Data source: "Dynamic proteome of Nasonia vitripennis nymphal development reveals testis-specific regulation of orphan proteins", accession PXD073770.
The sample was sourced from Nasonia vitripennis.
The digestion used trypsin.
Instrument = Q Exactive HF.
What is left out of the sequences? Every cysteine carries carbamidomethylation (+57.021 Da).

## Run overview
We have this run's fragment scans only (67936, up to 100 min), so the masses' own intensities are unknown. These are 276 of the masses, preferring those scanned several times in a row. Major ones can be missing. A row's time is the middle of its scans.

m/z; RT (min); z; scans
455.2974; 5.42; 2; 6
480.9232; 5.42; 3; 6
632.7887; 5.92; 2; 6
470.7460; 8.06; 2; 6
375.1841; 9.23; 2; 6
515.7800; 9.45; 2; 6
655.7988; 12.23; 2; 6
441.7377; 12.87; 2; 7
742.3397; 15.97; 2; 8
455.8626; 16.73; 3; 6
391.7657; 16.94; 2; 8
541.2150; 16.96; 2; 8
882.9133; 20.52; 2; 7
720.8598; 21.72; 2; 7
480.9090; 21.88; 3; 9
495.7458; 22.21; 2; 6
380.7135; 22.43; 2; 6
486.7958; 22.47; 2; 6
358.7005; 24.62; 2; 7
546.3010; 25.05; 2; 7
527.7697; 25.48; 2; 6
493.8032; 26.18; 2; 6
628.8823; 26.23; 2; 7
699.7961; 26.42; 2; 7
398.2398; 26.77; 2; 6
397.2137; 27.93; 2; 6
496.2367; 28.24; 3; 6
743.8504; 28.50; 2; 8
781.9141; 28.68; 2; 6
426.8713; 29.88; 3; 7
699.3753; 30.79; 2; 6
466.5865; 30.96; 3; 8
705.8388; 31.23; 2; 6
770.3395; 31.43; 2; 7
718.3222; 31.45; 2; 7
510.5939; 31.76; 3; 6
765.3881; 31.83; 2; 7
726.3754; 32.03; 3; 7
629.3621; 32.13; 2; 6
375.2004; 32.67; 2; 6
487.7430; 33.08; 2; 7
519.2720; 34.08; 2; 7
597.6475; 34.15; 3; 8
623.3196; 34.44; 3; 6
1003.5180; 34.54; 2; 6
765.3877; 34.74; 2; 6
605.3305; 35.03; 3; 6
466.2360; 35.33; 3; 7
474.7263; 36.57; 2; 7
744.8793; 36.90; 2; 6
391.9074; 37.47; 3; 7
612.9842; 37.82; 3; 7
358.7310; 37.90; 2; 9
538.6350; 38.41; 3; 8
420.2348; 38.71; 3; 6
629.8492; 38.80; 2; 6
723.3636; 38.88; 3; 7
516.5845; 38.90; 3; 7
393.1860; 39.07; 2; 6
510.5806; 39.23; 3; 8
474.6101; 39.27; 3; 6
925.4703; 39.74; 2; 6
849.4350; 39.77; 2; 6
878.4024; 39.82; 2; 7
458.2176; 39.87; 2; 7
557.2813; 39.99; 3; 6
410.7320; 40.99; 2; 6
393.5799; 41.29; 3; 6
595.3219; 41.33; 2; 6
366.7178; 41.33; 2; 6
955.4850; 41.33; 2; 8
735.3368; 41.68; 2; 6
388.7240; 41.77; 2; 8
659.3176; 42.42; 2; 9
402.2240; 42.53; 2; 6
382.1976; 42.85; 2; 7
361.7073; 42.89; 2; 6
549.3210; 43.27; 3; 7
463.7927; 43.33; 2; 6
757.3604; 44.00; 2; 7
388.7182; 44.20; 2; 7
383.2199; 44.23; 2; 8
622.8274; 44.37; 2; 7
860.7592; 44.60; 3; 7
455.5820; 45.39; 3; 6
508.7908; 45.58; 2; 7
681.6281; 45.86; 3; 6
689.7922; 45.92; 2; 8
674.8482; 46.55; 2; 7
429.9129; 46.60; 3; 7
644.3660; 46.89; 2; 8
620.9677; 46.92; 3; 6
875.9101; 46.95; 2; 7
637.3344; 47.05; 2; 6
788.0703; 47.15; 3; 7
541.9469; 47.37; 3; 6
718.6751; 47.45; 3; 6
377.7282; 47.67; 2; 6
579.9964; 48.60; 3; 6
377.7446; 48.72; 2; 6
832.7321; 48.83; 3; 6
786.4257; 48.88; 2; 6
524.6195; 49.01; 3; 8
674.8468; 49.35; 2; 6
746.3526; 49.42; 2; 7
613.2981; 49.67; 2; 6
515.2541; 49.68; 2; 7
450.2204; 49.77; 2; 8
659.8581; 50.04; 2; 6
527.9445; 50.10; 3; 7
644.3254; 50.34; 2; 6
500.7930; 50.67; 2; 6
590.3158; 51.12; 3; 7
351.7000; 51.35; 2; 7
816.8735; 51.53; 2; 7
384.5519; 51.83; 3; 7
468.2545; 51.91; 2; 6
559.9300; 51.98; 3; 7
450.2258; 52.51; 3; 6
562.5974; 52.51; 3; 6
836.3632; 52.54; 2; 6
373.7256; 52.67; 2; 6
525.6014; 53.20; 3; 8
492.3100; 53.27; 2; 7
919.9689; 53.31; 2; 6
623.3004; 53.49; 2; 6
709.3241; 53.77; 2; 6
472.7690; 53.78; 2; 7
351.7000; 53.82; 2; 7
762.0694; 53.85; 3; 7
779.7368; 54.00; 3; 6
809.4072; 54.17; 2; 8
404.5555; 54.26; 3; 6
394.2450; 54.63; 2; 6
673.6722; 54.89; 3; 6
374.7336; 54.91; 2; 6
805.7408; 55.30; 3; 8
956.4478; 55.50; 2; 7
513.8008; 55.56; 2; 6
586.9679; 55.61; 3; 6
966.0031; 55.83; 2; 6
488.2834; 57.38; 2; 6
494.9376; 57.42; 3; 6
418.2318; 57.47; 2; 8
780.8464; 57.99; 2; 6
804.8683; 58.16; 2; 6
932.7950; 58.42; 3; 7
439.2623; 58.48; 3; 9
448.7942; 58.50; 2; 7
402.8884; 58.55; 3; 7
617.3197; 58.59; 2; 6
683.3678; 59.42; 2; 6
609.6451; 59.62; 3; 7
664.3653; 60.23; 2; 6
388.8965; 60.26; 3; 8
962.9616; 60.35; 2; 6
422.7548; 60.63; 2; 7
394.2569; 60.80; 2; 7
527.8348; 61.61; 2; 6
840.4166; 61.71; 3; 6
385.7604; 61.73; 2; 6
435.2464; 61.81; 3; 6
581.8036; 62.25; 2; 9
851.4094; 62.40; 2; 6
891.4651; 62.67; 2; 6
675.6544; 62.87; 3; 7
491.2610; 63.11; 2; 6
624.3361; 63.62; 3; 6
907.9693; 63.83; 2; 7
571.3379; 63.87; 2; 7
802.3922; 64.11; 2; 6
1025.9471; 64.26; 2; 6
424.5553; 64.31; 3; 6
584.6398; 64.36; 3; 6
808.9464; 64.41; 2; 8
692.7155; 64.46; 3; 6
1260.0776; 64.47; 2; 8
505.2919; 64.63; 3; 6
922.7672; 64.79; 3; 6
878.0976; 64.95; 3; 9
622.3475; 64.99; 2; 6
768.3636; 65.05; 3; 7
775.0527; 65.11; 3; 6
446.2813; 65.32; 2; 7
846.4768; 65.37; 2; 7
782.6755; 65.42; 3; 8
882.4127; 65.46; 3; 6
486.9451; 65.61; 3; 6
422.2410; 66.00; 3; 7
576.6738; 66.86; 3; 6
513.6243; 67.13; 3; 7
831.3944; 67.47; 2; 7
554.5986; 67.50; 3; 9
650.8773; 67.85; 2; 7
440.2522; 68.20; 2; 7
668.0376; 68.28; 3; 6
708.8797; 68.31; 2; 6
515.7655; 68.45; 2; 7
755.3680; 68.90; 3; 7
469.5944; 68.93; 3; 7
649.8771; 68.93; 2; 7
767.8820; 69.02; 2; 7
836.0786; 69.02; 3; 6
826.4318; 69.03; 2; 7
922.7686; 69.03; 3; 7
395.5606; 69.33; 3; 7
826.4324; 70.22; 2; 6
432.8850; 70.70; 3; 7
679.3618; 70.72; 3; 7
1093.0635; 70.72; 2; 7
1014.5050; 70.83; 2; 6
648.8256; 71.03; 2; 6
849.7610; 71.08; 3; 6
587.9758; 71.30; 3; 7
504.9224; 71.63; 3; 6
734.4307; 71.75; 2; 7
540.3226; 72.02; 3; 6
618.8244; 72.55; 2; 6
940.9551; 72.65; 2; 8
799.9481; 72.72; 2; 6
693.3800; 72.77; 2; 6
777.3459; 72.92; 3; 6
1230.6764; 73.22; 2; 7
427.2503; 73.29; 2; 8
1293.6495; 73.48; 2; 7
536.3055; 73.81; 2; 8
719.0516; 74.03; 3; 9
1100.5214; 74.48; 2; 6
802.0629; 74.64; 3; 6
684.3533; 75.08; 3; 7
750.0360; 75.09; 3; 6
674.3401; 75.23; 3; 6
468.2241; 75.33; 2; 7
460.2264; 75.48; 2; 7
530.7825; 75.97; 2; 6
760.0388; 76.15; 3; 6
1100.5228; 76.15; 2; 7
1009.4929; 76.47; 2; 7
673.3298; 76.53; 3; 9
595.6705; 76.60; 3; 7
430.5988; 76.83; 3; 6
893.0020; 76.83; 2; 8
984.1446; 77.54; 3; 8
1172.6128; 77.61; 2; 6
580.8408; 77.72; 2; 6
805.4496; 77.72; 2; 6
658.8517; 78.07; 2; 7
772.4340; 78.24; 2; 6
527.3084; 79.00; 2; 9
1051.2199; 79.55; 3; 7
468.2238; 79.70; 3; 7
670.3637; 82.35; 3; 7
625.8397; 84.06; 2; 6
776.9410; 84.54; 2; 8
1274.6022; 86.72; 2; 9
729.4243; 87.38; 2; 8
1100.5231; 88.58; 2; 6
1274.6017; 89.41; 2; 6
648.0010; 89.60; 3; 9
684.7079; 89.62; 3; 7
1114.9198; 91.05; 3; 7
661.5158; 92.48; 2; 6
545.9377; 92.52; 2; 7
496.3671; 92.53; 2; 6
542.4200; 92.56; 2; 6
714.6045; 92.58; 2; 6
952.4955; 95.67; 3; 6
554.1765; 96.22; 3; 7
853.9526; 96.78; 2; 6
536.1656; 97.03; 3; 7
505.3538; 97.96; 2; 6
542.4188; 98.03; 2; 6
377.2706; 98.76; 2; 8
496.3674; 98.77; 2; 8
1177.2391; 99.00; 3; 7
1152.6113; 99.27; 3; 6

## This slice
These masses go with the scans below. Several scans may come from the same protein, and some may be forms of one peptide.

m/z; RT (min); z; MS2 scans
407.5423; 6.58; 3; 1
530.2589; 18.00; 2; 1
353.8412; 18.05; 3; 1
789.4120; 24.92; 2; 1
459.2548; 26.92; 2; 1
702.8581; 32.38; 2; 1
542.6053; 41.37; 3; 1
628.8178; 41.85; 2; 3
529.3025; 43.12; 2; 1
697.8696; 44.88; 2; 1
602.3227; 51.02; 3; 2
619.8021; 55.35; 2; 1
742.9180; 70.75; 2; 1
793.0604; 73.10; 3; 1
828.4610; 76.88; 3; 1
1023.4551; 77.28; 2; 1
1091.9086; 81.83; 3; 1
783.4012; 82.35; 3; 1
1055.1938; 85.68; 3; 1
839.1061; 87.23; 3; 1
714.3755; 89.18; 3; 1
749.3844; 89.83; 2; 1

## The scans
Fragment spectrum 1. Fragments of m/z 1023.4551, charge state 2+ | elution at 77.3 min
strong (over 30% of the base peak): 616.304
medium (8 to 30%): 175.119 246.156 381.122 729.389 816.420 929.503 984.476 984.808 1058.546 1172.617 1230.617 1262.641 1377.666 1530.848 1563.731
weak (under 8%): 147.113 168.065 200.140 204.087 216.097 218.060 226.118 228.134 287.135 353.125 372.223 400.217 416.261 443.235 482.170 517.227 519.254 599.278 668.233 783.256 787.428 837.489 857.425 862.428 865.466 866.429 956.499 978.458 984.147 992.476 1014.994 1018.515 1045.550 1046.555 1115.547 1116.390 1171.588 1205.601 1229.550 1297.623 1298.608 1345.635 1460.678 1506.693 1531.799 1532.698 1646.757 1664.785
Assignment: CGYTGEDGFEISIPGTDAR at M+1, 99%
Annotated peaks: 175.119 (y1) | 218.060 (b2) | 246.156 (y2) | 353.125 (a3) | 381.122 (b3) | 482.170 (b4) | 519.254 (y5) | 599.278 (y6-NH3) | 616.304 (y6) | 668.233 (b6) | 729.389 (y7) | 783.256 (b7) | 816.420 (y8) | 929.503 (y9) | 1058.546 (y10) | 1116.390 (b10) | 1262.641 (y12) | 1377.666 (y13) | 1506.693 (y14) | 1563.731 (y15) | 1646.757 (y16-H2O) | 1664.785 (y16)

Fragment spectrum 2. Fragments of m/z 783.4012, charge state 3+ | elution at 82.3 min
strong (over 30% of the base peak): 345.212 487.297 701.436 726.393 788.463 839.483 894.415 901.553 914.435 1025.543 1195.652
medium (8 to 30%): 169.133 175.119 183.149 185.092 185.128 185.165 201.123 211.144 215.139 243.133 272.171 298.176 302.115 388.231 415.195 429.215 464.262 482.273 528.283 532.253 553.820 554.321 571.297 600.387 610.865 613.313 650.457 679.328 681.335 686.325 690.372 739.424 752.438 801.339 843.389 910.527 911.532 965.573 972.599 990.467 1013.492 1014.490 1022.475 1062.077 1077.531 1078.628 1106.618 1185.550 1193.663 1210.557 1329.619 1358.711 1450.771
Assignment: SPIMVNSNFYGIDAILMHPTK, 99%
Annotated peaks: 185.092 (b2) | 298.176 (b3) | 345.212 (y3) | 415.195 (internal VNSN) | 429.215 (b4) | 464.262 (y4-H2O) | 482.273 (y4) | 528.283 (b5) | 613.313 (y5) | 726.393 (y6) | 839.483 (y7) | 843.389 (b8) | 910.527 (y8) | 911.532 (y8 isotope) | 990.467 (b9) | 1025.543 (y9) | 1195.652 (y11) | 1210.557 (b11) | 1358.711 (y12)

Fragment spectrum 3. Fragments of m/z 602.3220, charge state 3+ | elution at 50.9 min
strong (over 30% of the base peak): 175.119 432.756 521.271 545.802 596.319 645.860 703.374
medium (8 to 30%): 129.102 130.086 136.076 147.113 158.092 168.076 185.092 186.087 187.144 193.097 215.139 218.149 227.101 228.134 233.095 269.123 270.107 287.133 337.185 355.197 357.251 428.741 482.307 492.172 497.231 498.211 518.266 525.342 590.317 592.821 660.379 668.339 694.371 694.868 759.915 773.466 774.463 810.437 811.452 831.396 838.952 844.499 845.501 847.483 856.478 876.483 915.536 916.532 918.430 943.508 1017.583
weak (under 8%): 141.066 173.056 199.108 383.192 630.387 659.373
Assignment: QGTLDSLPEPERPPLR, 99%
Annotated peaks: 158.092 (a2) | 168.076 (b2-H2O) | 175.119 (y1) | 186.087 (b2) | 187.144 (internal TL-CO) | 199.108 (internal PE-CO) | 215.139 (internal TL) | 227.101 (internal PE) | 269.123 (b3-H2O) | 270.107 (b3-NH3) | 287.133 (b3) | 383.192 (b4-NH3) | 432.756 (y7++) | 482.307 (y4) | 497.231 (b5-H2O) | 545.802 (y9++) | 596.319 (precursor-H2O+++) | 645.860 (y11++) | 694.371 (y12-H2O++) | 694.868 (y12-H2O++ isotope) | 703.374 (y12++) | 759.915 (y13++) | 810.437 (y14++) | 838.952 (y15++) | 847.483 (y7-NH3)

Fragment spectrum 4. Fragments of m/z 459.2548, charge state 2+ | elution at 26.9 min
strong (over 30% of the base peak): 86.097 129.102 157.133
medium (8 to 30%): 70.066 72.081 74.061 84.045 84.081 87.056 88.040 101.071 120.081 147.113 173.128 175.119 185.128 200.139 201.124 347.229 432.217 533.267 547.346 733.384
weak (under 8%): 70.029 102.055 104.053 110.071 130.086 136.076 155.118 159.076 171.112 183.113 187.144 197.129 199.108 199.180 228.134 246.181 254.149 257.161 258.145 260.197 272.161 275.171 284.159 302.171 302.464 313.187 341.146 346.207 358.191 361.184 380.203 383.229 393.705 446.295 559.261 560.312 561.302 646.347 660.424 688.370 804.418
Assignment: LASLTAGER, 99%
Annotated peaks: 74.061 (T immonium) | 84.045 (E-H2O immonium) | 86.097 (L/I immonium) | 102.055 (E immonium) | 157.133 (a2) | 159.076 (internal AS) | 173.128 (internal SL-CO) | 175.119 (y1) | 183.113 (internal SL-H2O) | 185.128 (b2) | 201.124 (internal SL) | 254.149 (b3-H2O) | 272.161 (b3) | 284.159 (internal SLT-H2O) | 302.171 (internal SLT) | 358.191 (y7-H2O++) | 361.184 (y3) | 393.705 (y8-H2O++) | 432.217 (y4) | 533.267 (y5) | 646.347 (y6) | 733.384 (y7) | 804.418 (y8)

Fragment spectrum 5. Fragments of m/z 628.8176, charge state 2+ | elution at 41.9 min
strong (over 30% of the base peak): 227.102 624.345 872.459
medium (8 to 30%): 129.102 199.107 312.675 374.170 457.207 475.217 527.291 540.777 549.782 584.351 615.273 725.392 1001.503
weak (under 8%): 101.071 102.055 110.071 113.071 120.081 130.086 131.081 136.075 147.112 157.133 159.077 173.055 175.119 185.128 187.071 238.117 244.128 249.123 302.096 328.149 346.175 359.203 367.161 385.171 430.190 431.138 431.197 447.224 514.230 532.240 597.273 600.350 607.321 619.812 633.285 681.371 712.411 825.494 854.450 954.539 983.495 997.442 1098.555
Assignment: GTPEFTPPAPSR, 99%
Annotated peaks: 102.055 (E immonium) | 120.081 (F immonium) | 131.081 (a2) | 159.077 (b2) | 175.119 (y1) | 199.107 (internal TP) | 227.102 (internal PE) | 238.117 (b3-H2O) | 249.123 (internal FT) | 312.675 (y6++) | 328.149 (internal TPE) | 346.175 (internal FTP) | 359.203 (y3) | 367.161 (b4-H2O) | 374.170 (internal PEF) | 385.171 (b4) | 475.217 (internal TPEF) | 514.230 (b5-H2O) | 527.291 (y5) | 532.240 (b5) | 540.777 (y10-H2O++) | 549.782 (y10++) | 607.321 (y6-NH3) | 615.273 (b6-H2O) | 619.812 (precursor-H2O++) | 624.345 (y6) | 633.285 (b6) | 725.392 (y7) | 854.450 (y8-H2O) | 872.459 (y8) | 983.495 (y9-H2O) | 1001.503 (y9) | 1098.555 (y10)

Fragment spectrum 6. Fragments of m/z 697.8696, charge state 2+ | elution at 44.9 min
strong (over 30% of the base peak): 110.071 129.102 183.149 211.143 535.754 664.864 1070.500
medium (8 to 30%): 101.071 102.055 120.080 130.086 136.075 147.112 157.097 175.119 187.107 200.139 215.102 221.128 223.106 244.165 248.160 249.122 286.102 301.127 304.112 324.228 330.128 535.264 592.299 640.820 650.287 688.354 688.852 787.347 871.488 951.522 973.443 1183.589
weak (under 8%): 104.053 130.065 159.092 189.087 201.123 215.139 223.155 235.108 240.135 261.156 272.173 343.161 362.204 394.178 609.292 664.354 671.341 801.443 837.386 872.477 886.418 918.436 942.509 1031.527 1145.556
Assignment: LPLPSVHDTMQR at M+1, 99%
Annotated peaks: 101.071 (Q immonium) | 104.053 (M immonium) | 110.071 (H immonium) | 175.119 (y1) | 183.149 (a2) | 187.107 (internal SV) | 211.143 (b2) | 324.228 (b3) | 394.178 (y6++) | 535.264 (y4) | 535.754 (y9++) | 592.299 (y10++) | 640.820 (y11++) | 650.287 (y5) | 688.354 (precursor-H2O++) | 688.852 (precursor-NH3++) | 787.347 (y6) | 886.418 (y7) | 942.509 (b9-H2O) | 973.443 (y8) | 1070.500 (y9) | 1183.589 (y10)

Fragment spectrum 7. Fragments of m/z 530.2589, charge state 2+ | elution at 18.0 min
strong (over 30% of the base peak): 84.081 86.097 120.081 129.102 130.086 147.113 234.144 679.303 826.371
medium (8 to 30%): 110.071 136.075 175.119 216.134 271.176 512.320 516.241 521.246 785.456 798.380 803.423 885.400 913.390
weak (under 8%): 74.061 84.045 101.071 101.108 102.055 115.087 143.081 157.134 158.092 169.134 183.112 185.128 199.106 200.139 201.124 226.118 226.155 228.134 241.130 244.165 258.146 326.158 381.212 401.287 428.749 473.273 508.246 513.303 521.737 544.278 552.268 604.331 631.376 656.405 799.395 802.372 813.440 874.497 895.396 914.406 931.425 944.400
Assignment: TREEYFSK, 99%
Annotated peaks: 74.061 (a1) | 84.045 (E-H2O immonium) | 84.081 (K-NH3 immonium) | 101.108 (K immonium) | 102.055 (E immonium) | 120.081 (F immonium) | 129.102 (y1-H2O) | 130.086 (y1-NH3) | 136.075 (Y immonium) | 147.113 (y1) | 216.134 (y2-H2O) | 234.144 (y2) | 241.130 (b2-NH3) | 381.212 (y3) | 516.241 (b4) | 544.278 (y4) | 679.303 (b5) | 798.380 (a6) | 826.371 (b6) | 895.396 (b7-H2O)

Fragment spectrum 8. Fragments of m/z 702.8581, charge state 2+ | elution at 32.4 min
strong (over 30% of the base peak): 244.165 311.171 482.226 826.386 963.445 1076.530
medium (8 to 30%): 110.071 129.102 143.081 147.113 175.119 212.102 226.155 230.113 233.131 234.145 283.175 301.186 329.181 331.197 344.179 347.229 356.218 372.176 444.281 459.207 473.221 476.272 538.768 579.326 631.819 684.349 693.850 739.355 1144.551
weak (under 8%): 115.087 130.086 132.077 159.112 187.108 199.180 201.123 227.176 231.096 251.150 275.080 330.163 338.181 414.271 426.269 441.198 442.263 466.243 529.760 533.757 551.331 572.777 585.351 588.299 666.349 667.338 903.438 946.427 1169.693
Assignment: AASVIHSCLQYR, 99%
Annotated peaks: 110.071 (H immonium) | 115.087 (a2) | 143.081 (b2) | 159.112 (internal SV-CO) | 175.119 (y1) | 187.108 (internal SV) | 212.102 (b3-H2O) | 230.113 (b3) | 251.150 (internal IH) | 301.186 (a4) | 311.171 (b4-H2O) | 329.181 (b4) | 338.181 (y2) | 414.271 (a5) | 442.263 (b5) | 466.243 (y3) | 473.221 (y7-H2O++) | 482.226 (y7++) | 529.760 (y8-H2O++) | 538.768 (y8++) | 551.331 (a6) | 579.326 (b6) | 588.299 (y9++) | 631.819 (y10++) | 667.338 (y11++) | 693.850 (precursor-H2O++) | 739.355 (y5) | 826.386 (b8) | 946.427 (y7-NH3) | 963.445 (y7) | 1076.530 (y8)

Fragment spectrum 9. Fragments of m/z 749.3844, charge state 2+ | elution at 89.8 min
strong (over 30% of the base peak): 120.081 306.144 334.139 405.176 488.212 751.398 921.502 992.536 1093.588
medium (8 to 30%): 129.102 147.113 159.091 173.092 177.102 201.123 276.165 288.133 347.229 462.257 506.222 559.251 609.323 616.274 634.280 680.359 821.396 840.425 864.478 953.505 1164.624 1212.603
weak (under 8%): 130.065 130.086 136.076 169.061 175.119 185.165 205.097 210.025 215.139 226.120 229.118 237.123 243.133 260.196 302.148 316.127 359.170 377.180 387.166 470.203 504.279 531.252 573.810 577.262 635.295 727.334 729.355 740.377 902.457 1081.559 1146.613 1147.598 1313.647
Assignment: (+42.01)-SGFATAGLAAFDSLK, 99%
Annotated peaks: 120.081 (F immonium) | 129.102 (y1-H2O) | 130.086 (y1-NH3) | 147.113 (y1) | 169.061 (b2-H2O) | 173.092 (internal AT) | 177.102 (internal GF-CO) | 201.123 (internal SL) | 205.097 (internal GF) | 260.196 (y2) | 306.144 (a3) | 316.127 (b3-H2O) | 334.139 (b3) | 347.229 (y3) | 377.180 (a4) | 387.166 (b4-H2O) | 405.176 (b4) | 462.257 (y4) | 488.212 (b5-H2O) | 506.222 (b5) | 559.251 (b6-H2O) | 573.810 (y12-H2O++) | 577.262 (b6) | 609.323 (y5) | 616.274 (b7-H2O) | 634.280 (b7) | 680.359 (y6) | 729.355 (b8-H2O) | 740.377 (precursor-H2O++) | 751.398 (y7) | 864.478 (y8) | 921.502 (y9) | 992.536 (y10) | 1093.588 (y11) | 1146.613 (y12-H2O) | 1147.598 (y12-NH3) | 1164.624 (y12)

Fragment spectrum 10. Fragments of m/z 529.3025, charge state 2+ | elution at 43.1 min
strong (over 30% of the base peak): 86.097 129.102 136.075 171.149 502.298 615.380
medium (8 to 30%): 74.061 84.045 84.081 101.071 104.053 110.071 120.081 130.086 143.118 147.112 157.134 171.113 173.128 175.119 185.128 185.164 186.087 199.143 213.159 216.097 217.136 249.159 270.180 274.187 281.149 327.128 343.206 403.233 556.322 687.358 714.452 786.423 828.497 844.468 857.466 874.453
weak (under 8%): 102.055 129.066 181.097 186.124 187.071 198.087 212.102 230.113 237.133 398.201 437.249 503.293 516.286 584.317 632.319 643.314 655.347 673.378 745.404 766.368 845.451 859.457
Assignment: AGTNVLVEVR, 99%
Annotated peaks: 74.061 (T immonium) | 84.045 (E-H2O immonium) | 86.097 (L/I immonium) | 101.071 (a2) | 102.055 (E immonium) | 129.066 (b2) | 175.119 (y1) | 212.102 (b3-H2O) | 230.113 (b3) | 274.187 (y2) | 327.128 (b4-NH3) | 403.233 (y3) | 502.298 (y4) | 615.380 (y5) | 714.452 (y6) | 828.497 (y7)

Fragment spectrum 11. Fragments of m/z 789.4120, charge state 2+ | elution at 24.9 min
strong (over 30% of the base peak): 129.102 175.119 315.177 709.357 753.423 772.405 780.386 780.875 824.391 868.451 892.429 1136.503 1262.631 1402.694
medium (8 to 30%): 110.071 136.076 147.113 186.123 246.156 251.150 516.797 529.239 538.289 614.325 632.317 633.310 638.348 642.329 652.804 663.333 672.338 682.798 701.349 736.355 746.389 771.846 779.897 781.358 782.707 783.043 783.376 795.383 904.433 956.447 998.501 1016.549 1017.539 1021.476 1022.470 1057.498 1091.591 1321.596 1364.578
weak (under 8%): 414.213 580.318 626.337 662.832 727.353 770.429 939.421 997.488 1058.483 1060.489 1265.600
Assignment: SARPLLDDENYKR at M+1, 99%
Annotated peaks: 136.076 (Y immonium) | 175.119 (y1) | 315.177 (b3) | 580.318 (y4) | 701.349 (y11-NH3++) | 709.357 (y5) | 753.423 (b7) | 779.897 (precursor-H2O++) | 780.386 (precursor-NH3++) | 824.391 (y6) | 868.451 (b8) | 939.421 (y7) | 997.488 (b9) | 1262.631 (y10) | 1402.694 (b12)

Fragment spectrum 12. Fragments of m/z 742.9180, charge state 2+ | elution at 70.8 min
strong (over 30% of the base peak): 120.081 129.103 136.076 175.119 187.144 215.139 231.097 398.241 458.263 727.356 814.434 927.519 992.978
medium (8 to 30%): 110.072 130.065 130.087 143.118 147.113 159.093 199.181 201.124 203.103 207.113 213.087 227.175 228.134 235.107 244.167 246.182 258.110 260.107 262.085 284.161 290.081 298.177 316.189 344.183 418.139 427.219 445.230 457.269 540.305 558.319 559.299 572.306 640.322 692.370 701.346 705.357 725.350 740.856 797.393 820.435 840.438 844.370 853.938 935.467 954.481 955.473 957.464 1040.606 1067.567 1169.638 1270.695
Assignment: TITEIILENPDVK, 90%
Annotated peaks: 129.103 (y1-H2O) | 130.087 (y1-NH3) | 147.113 (y1) | 187.144 (a2) | 199.181 (internal II-CO) | 203.103 (internal TE-CO) | 213.087 (internal PD) | 215.139 (b2) | 227.175 (internal II) | 231.097 (internal TE) | 246.182 (y2) | 298.177 (b3-H2O) | 316.189 (b3) | 344.183 (y3-NH3) | 427.219 (b4-H2O) | 445.230 (b4) | 457.269 (internal ITEI) | 458.263 (y4) | 540.305 (b5-H2O) | 558.319 (b5) | 572.306 (y5) | 701.346 (y6) | 814.434 (y7) | 927.519 (y8) | 1040.606 (y9) | 1169.638 (y10) | 1270.695 (y11)
Likely co-fragmented peptide: CEQLNISGNFFR/2 at m/z 742.85, with 175.119 (y1) | 290.081 (b2) | 418.139 (b3) | 640.322 (y5) | 727.356 (y6) | 840.438 (y7) | 954.481 (y8) | 1067.567 (y9)

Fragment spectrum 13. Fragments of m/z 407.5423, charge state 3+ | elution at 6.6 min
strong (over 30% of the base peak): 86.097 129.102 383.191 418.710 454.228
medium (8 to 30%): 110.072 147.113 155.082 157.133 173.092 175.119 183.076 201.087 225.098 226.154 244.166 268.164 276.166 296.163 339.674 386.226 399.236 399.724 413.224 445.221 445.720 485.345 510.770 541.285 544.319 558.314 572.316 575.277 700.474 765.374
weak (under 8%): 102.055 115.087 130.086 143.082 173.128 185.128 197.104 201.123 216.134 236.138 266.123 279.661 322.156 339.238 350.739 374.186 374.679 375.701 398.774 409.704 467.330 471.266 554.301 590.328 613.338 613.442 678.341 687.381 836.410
Assignment: EAIAASHQHTR, 99%
Annotated peaks: 86.097 (L/I immonium) | 102.055 (a1) | 110.072 (H immonium) | 115.087 (internal AA-CO) | 143.082 (internal AA) | 157.133 (internal AI-CO) | 173.092 (a2) | 175.119 (y1) | 183.076 (b2-H2O) | 185.128 (internal AI) | 197.104 (internal SH-CO) | 201.087 (b2) | 225.098 (internal SH) | 266.123 (internal HQ) | 276.166 (y2) | 296.163 (b3-H2O) | 339.674 (y5++) | 374.186 (y6-H2O++) | 374.679 (y6-NH3++) | 383.191 (y6++) | 409.704 (y7-H2O++) | 413.224 (y3) | 418.710 (y7++) | 445.221 (y8-H2O++) | 454.228 (y8++) | 510.770 (y9++) | 541.285 (y4) | 678.341 (y5) | 765.374 (y6) | 836.410 (y7)

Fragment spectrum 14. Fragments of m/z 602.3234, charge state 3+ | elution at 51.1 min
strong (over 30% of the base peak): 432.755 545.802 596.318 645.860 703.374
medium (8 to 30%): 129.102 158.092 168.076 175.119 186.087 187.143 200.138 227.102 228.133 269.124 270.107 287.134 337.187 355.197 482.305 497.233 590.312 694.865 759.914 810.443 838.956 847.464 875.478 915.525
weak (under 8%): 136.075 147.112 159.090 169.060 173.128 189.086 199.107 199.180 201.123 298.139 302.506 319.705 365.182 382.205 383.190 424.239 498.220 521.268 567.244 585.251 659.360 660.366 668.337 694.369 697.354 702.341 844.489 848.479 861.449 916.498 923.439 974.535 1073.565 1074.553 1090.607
Same precursor as scan 3 and at about the same time. Recurring here: scan 3's y4, y7++, y9++, y11++, y12++, y13++, y14++ and y15++.
Assignment: QGTLDSLPEPERPPLR, 99%
Annotated peaks: 158.092 (a2) | 168.076 (b2-H2O) | 169.060 (b2-NH3) | 173.128 (internal SL-CO) | 175.119 (y1) | 186.087 (b2) | 199.107 (internal PE-CO) | 201.123 (internal SL) | 227.102 (internal PE) | 269.124 (b3-H2O) | 270.107 (b3-NH3) | 287.134 (b3) | 319.705 (y5++) | 382.205 (b4-H2O) | 383.190 (b4-NH3) | 424.239 (y7-NH3++) | 432.755 (y7++) | 482.305 (y4) | 497.233 (b5-H2O) | 498.220 (b5-NH3) | 545.802 (y9++) | 585.251 (b6-NH3) | 596.318 (precursor-H2O+++) | 645.860 (y11++) | 694.369 (y12-H2O++) | 694.865 (y12-NH3++) | 697.354 (b7-H2O) | 702.341 (b13-NH3++) | 703.374 (y12++) | 759.914 (y13++) | 810.443 (y14++) | 838.956 (y15++) | 923.439 (b9-H2O) | 1073.565 (y9-NH3)

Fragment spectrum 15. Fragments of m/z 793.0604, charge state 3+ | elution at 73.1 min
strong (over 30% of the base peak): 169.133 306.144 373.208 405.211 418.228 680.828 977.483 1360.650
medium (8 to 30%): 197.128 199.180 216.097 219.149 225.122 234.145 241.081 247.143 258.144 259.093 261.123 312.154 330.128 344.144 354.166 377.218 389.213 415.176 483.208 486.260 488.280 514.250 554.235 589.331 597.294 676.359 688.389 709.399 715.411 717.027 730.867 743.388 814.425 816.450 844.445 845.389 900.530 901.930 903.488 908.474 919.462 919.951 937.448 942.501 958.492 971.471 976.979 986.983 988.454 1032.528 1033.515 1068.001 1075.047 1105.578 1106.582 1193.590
Assignment: SAFVVALDDVPYEFDKAHPEK, 90%
Annotated peaks: 258.144 (y2-H2O) | 306.144 (b3) | 312.154 (internal DVP) | 330.128 (internal DDV) | 344.144 (internal LDD) | 373.208 (y3) | 377.218 (a4) | 405.211 (b4) | 680.828 (y11++) | 709.399 (y6) | 845.389 (y14++) | 901.930 (y15++) | 937.448 (y16++) | 986.983 (y17++) | 1360.650 (y11)
Likely co-fragmented peptide: TNIQNLHSAVDLLNENIVNQK/3 at m/z 793.09, with 216.097 (b2) | 389.213 (y3) | 488.280 (y4) | 715.411 (y6) | 844.445 (y7) | 958.492 (y8) | 1193.590 (b11)

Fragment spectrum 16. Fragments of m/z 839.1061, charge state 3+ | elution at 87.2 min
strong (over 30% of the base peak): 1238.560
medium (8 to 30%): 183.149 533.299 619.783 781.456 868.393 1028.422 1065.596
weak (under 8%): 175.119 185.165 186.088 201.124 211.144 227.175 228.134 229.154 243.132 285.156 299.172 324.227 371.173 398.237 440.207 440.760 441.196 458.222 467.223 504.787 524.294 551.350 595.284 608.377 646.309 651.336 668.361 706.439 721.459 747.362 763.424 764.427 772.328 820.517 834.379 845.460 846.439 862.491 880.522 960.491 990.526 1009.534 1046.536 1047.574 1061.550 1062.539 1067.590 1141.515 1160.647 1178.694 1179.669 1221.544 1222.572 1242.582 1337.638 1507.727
Assignment: QSLEPILVQGLVPLCSWQYER, 99%
Annotated peaks: 175.119 (y1) | 183.149 (internal PI-CO) | 186.088 (internal QG) | 201.124 (internal SL) | 211.144 (internal PI) | 227.175 (internal IL) | 228.134 (internal VQ) | 243.132 (internal LE) | 285.156 (internal VQG) | 299.172 (internal QGL) | 324.227 (internal PIL) | 371.173 (internal PLC) | 398.237 (internal LVQG) | 440.207 (b4-H2O) | 441.196 (b4-NH3) | 458.222 (b4) | 467.223 (y3) | 595.284 (y4) | 608.377 (internal PILVQG) | 619.783 (y9++) | 651.336 (b6-NH3) | 668.361 (b6) | 763.424 (b7-H2O) | 764.427 (b7-NH3) | 781.456 (b7) | 862.491 (b8-H2O) | 868.393 (y6) | 880.522 (b8) | 1028.422 (y7) | 1047.574 (b10-H2O) | 1065.596 (b10) | 1141.515 (y8) | 1160.647 (b11-H2O) | 1178.694 (b11) | 1221.544 (y9-NH3) | 1238.560 (y9) | 1337.638 (y10) | 1507.727 (y12)

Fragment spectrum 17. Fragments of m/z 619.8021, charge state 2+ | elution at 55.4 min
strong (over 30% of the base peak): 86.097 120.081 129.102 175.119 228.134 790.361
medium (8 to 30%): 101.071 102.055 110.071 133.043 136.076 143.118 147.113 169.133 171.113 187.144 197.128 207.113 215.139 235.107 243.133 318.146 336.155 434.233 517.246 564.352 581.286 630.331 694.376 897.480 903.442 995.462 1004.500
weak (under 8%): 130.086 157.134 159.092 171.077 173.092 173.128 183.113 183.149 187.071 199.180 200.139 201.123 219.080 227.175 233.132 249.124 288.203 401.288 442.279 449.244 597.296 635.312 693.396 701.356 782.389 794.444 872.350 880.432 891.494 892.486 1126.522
Assignment: SFTLCIGNNGR, 99%
Annotated peaks: 86.097 (L/I immonium) | 120.081 (F immonium) | 133.043 (C(cam) immonium) | 175.119 (y1) | 207.113 (a2) | 235.107 (b2) | 318.146 (b3-H2O) | 336.155 (b3) | 449.244 (b4) | 517.246 (y5) | 630.331 (y6) | 790.361 (y7) | 903.442 (y8) | 1004.500 (y9)

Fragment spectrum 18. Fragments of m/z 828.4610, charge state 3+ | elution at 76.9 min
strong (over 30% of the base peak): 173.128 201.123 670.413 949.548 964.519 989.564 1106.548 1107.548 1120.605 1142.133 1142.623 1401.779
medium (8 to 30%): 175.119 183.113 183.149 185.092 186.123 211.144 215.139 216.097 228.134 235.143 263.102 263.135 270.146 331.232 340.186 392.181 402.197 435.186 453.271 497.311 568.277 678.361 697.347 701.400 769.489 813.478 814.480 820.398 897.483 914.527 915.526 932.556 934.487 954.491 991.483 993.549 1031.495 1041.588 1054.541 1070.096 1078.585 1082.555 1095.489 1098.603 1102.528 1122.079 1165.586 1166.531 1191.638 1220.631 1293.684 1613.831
Assignment: VTSGGPSPTLGKPIAMGYVPLELAK, 99%
Annotated peaks: 173.128 (a2) | 183.113 (b2-H2O) | 183.149 (internal PI-CO) | 185.092 (internal PS) | 186.123 (internal GK) | 201.123 (b2) | 211.144 (internal PI) | 215.139 (internal TL) | 270.146 (b3-H2O) | 331.232 (y3) | 340.186 (internal PLE) | 402.197 (b5) | 453.271 (internal PLEL) | 497.311 (internal PTLGK) | 568.277 (b7-H2O) | 670.413 (y6) | 701.400 (y13++) | 769.489 (y7) | 897.483 (b10) | 914.527 (y8-H2O) | 915.526 (y8-NH3) | 932.556 (y8) | 949.548 (y18++) | 954.491 (b11) | 989.564 (y9) | 1041.588 (y20++) | 1070.096 (y21++) | 1098.603 (y22++) | 1120.605 (y10) | 1142.133 (y23++) | 1191.638 (y11) | 1401.779 (y13)

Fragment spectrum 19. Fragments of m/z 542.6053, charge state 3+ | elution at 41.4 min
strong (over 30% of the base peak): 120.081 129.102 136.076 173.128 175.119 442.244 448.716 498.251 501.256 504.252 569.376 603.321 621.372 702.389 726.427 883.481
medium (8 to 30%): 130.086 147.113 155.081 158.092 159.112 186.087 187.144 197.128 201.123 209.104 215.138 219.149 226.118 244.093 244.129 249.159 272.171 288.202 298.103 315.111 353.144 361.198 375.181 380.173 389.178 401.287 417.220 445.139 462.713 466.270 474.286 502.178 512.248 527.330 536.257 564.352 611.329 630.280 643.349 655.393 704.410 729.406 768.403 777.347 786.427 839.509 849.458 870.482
Assignment: DRDDKFFVVSNAGR, 99%
Annotated peaks: 120.081 (F immonium) | 158.092 (y1-NH3) | 175.119 (y1) | 380.173 (b6-H2O++) | 389.178 (b6++) | 417.220 (y4) | 462.713 (b7++) | 504.252 (y5) | 512.248 (b8++) | 603.321 (y6) | 630.280 (b5) | 702.389 (y7) | 777.347 (b6) | 849.458 (y8)

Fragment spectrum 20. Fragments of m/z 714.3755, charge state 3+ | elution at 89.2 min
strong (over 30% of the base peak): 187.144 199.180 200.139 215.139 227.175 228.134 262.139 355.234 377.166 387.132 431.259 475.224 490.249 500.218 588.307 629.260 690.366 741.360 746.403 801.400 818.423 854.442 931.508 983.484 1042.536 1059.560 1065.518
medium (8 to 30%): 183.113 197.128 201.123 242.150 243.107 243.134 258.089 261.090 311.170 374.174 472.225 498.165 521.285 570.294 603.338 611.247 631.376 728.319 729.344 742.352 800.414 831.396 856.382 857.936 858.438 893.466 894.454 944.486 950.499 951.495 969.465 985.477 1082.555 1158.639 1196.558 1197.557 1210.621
Assignment: LLQPCEIEVQIQSILDDK, 99%
Annotated peaks: 183.113 (internal SI-H2O) | 199.180 (a2) | 200.139 (internal VQ-CO) | 201.123 (internal SI) | 215.139 (internal EI-CO) | 227.175 (b2) | 228.134 (internal VQ) | 242.150 (internal LQ) | 243.134 (internal EI) | 258.089 (internal PC) | 262.139 (y2) | 355.234 (b3) | 377.166 (y3) | 387.132 (internal PCE) | 490.249 (y4) | 500.218 (internal PCEI) | 521.285 (y9-H2O++) | 603.338 (y5) | 629.260 (internal PCEIE) | 690.366 (y6) | 741.360 (b6) | 800.414 (y7-H2O) | 801.400 (y7-NH3) | 818.423 (y7) | 854.442 (b7) | 931.508 (y8) | 983.484 (b8) | 1042.536 (y9-NH3) | 1059.560 (y9) | 1065.518 (b9-NH3) | 1082.555 (b9) | 1158.639 (y10) | 1210.621 (b10)

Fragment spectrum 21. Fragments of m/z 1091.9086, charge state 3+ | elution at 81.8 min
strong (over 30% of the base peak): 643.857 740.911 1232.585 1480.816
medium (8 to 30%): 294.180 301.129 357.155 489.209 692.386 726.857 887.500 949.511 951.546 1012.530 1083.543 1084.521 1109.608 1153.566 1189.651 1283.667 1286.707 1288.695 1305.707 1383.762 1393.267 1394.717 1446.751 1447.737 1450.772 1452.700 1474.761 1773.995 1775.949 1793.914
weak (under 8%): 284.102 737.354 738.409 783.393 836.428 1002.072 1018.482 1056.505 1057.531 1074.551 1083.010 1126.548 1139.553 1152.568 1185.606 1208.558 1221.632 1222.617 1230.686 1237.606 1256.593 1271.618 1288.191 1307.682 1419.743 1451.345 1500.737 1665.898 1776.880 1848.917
Assignment: TSWNPLDELSQTKPPVPPPPQVTQTQFIK, 90%
Annotated peaks: 294.180 (internal PPV) | 301.129 (internal WN) | 357.155 (b3-H2O) | 489.209 (b4) | 643.857 (y11++) | 692.386 (y12++) | 740.911 (y13++) | 887.500 (y16++) | 951.546 (y17++) | 1002.072 (y18++) | 1056.505 (b9) | 1109.608 (y20++) | 1189.651 (y10) | 1230.686 (y22++) | 1286.707 (y11) | 1288.191 (y23++) | 1288.695 (y23++ isotope) | 1383.762 (y12) | 1393.267 (y25++) | 1480.816 (y13) | 1500.737 (b13) | 1773.995 (y16) | 1776.880 (b16-NH3) | 1793.914 (b16)

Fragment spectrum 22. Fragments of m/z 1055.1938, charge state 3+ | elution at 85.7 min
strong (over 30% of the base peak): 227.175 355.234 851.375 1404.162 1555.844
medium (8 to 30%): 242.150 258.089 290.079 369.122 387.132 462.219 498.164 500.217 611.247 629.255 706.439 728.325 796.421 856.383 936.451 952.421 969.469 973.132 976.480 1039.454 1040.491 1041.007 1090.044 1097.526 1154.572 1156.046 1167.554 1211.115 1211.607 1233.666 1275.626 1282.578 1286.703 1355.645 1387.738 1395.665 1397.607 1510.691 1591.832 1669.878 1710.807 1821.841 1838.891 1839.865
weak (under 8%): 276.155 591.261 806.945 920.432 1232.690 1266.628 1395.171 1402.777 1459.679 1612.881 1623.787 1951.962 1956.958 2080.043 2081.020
Assignment: LLQPCEIEVQIQSILDDKSTPYEGEEK at M+2, 99%
Annotated peaks: 227.175 (b2) | 242.150 (internal LQ) | 258.089 (internal PC) | 276.155 (y2) | 290.079 (internal CE) | 355.234 (b3) | 369.122 (internal PCE-H2O) | 387.132 (internal PCE) | 462.219 (y4) | 500.217 (internal PCEI) | 591.261 (y5) | 629.255 (internal PCEIE) | 728.325 (internal PCEIEV) | 851.375 (y7) | 936.451 (y24+++) | 952.421 (y8) | 976.480 (y17++) | 1039.454 (y9) | 1090.044 (y19++) | 1154.572 (y20++) | 1167.554 (y10) | 1211.115 (y21++) | 1211.607 (y21++ isotope) | 1266.628 (y22-H2O++) | 1275.626 (y22++) | 1282.578 (y11) | 1355.645 (y23++) | 1395.171 (y24-H2O++) | 1395.665 (y24-NH3++) | 1397.607 (y12) | 1404.162 (y24++) | 1459.679 (y25-NH3++) | 1510.691 (y13) | 1623.787 (y14) | 1710.807 (y15) | 1821.841 (y16-NH3) | 1951.962 (y17)

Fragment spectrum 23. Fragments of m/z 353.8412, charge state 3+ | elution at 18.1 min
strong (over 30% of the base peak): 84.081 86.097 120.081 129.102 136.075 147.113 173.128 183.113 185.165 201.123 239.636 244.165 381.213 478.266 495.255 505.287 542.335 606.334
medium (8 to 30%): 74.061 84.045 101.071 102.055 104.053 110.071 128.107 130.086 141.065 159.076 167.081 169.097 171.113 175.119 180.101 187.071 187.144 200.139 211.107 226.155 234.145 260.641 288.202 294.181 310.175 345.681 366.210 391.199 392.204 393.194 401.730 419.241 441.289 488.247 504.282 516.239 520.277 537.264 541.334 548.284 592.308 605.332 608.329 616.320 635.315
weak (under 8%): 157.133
The same neutral mass as scan 7, at another charge and at about the same time. The peaks in common include that scan's b4, y1, y2 and y3.
Assignment: TREEYFSK, 99%
Annotated peaks: 74.061 (y1++) | 84.045 (E-H2O immonium) | 84.081 (K-NH3 immonium) | 102.055 (E immonium) | 120.081 (F immonium) | 129.102 (y1-H2O) | 130.086 (y1-NH3) | 136.075 (Y immonium) | 147.113 (y1) | 234.145 (y2) | 381.213 (y3) | 488.247 (a4) | 516.239 (b4)

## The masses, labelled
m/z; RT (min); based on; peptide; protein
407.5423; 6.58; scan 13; EAIAASHQHTR; Aminomethyltransferase (A0A7M7G630)
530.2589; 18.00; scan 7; TREEYFSK; carnitine O-palmitoyltransferase (A0A7M7TAB8)
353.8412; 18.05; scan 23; TREEYFSK; carnitine O-palmitoyltransferase (A0A7M7TAB8)
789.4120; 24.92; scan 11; SARPLLDDENYKR at M+1; carnitine O-palmitoyltransferase (A0A7M7TAB8)
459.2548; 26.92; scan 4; LASLTAGER; carnitine O-palmitoyltransferase (A0A7M7TAB8)
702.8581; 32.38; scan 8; AASVIHSCLQYR; carnitine O-palmitoyltransferase (A0A7M7TAB8)
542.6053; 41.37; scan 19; DRDDKFFVVSNAGR; Aminomethyltransferase (A0A7M7G630)
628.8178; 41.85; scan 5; GTPEFTPPAPSR; carnitine O-palmitoyltransferase (A0A7M7TAB8)
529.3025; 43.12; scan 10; AGTNVLVEVR; Aminomethyltransferase (A0A7M7G630)
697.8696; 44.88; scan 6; LPLPSVHDTMQR at M+1; carnitine O-palmitoyltransferase (A0A7M7TAB8)
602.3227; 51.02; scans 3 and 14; QGTLDSLPEPERPPLR; Major facilitator superfamily (MFS) profile domain-containing protein (A0A7M7G4C6)
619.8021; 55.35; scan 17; SFTLCIGNNGR; carnitine O-palmitoyltransferase (A0A7M7TAB8)
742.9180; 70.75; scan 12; TITEIILENPDVK; Aminomethyltransferase (A0A7M7G630)
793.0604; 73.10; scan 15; SAFVVALDDVPYEFDKAHPEK; carnitine O-palmitoyltransferase (A0A7M7TAB8)
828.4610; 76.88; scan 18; VTSGGPSPTLGKPIAMGYVPLELAK; Aminomethyltransferase (A0A7M7G630)
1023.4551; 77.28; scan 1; CGYTGEDGFEISIPGTDAR at M+1; Aminomethyltransferase (A0A7M7G630)
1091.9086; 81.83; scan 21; TSWNPLDELSQTKPPVPPPPQVTQTQFIK; Major facilitator superfamily (MFS) profile domain-containing protein (A0A7M7G4C6)
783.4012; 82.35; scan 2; SPIMVNSNFYGIDAILMHPTK; carnitine O-palmitoyltransferase (A0A7M7TAB8)
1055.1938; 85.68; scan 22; LLQPCEIEVQIQSILDDKSTPYEGEEK at M+2; carnitine O-palmitoyltransferase (A0A7M7TAB8)
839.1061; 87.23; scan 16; QSLEPILVQGLVPLCSWQYER; carnitine O-palmitoyltransferase (A0A7M7TAB8)
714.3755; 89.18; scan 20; LLQPCEIEVQIQSILDDK; carnitine O-palmitoyltransferase (A0A7M7TAB8)
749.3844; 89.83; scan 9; (+42.01)-SGFATAGLAAFDSLK; Major facilitator superfamily (MFS) profile domain-containing protein (A0A7M7G4C6)

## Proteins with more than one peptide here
- Scans 1, 10, 12, 13, 18 and 19: 6 peptides of Aminomethyltransferase (A0A7M7G630). These scans cover residues 156-166, 228-241, 318-349 and 443-477 of its 499 residues.
- Scans 2, 4, 5, 6, 7, 8, 11, 15, 16, 17, 20, 22 and 23: 12 peptides of carnitine O-palmitoyltransferase (100121693, A0A7M7TAB8). These scans cover residues 174-185, 189-201, 246-266, 272-283, 289-309, 352-387, 393-400, 413-433, 454-464 and 525-536 of its 798 residues.
- Scans 3, 9, 14 and 21: 3 peptides of Major facilitator superfamily (MFS) profile domain-containing protein (A0A7M7G4C6). These scans cover residues 2-16, 61-76 and 527-555 of its 654 residues.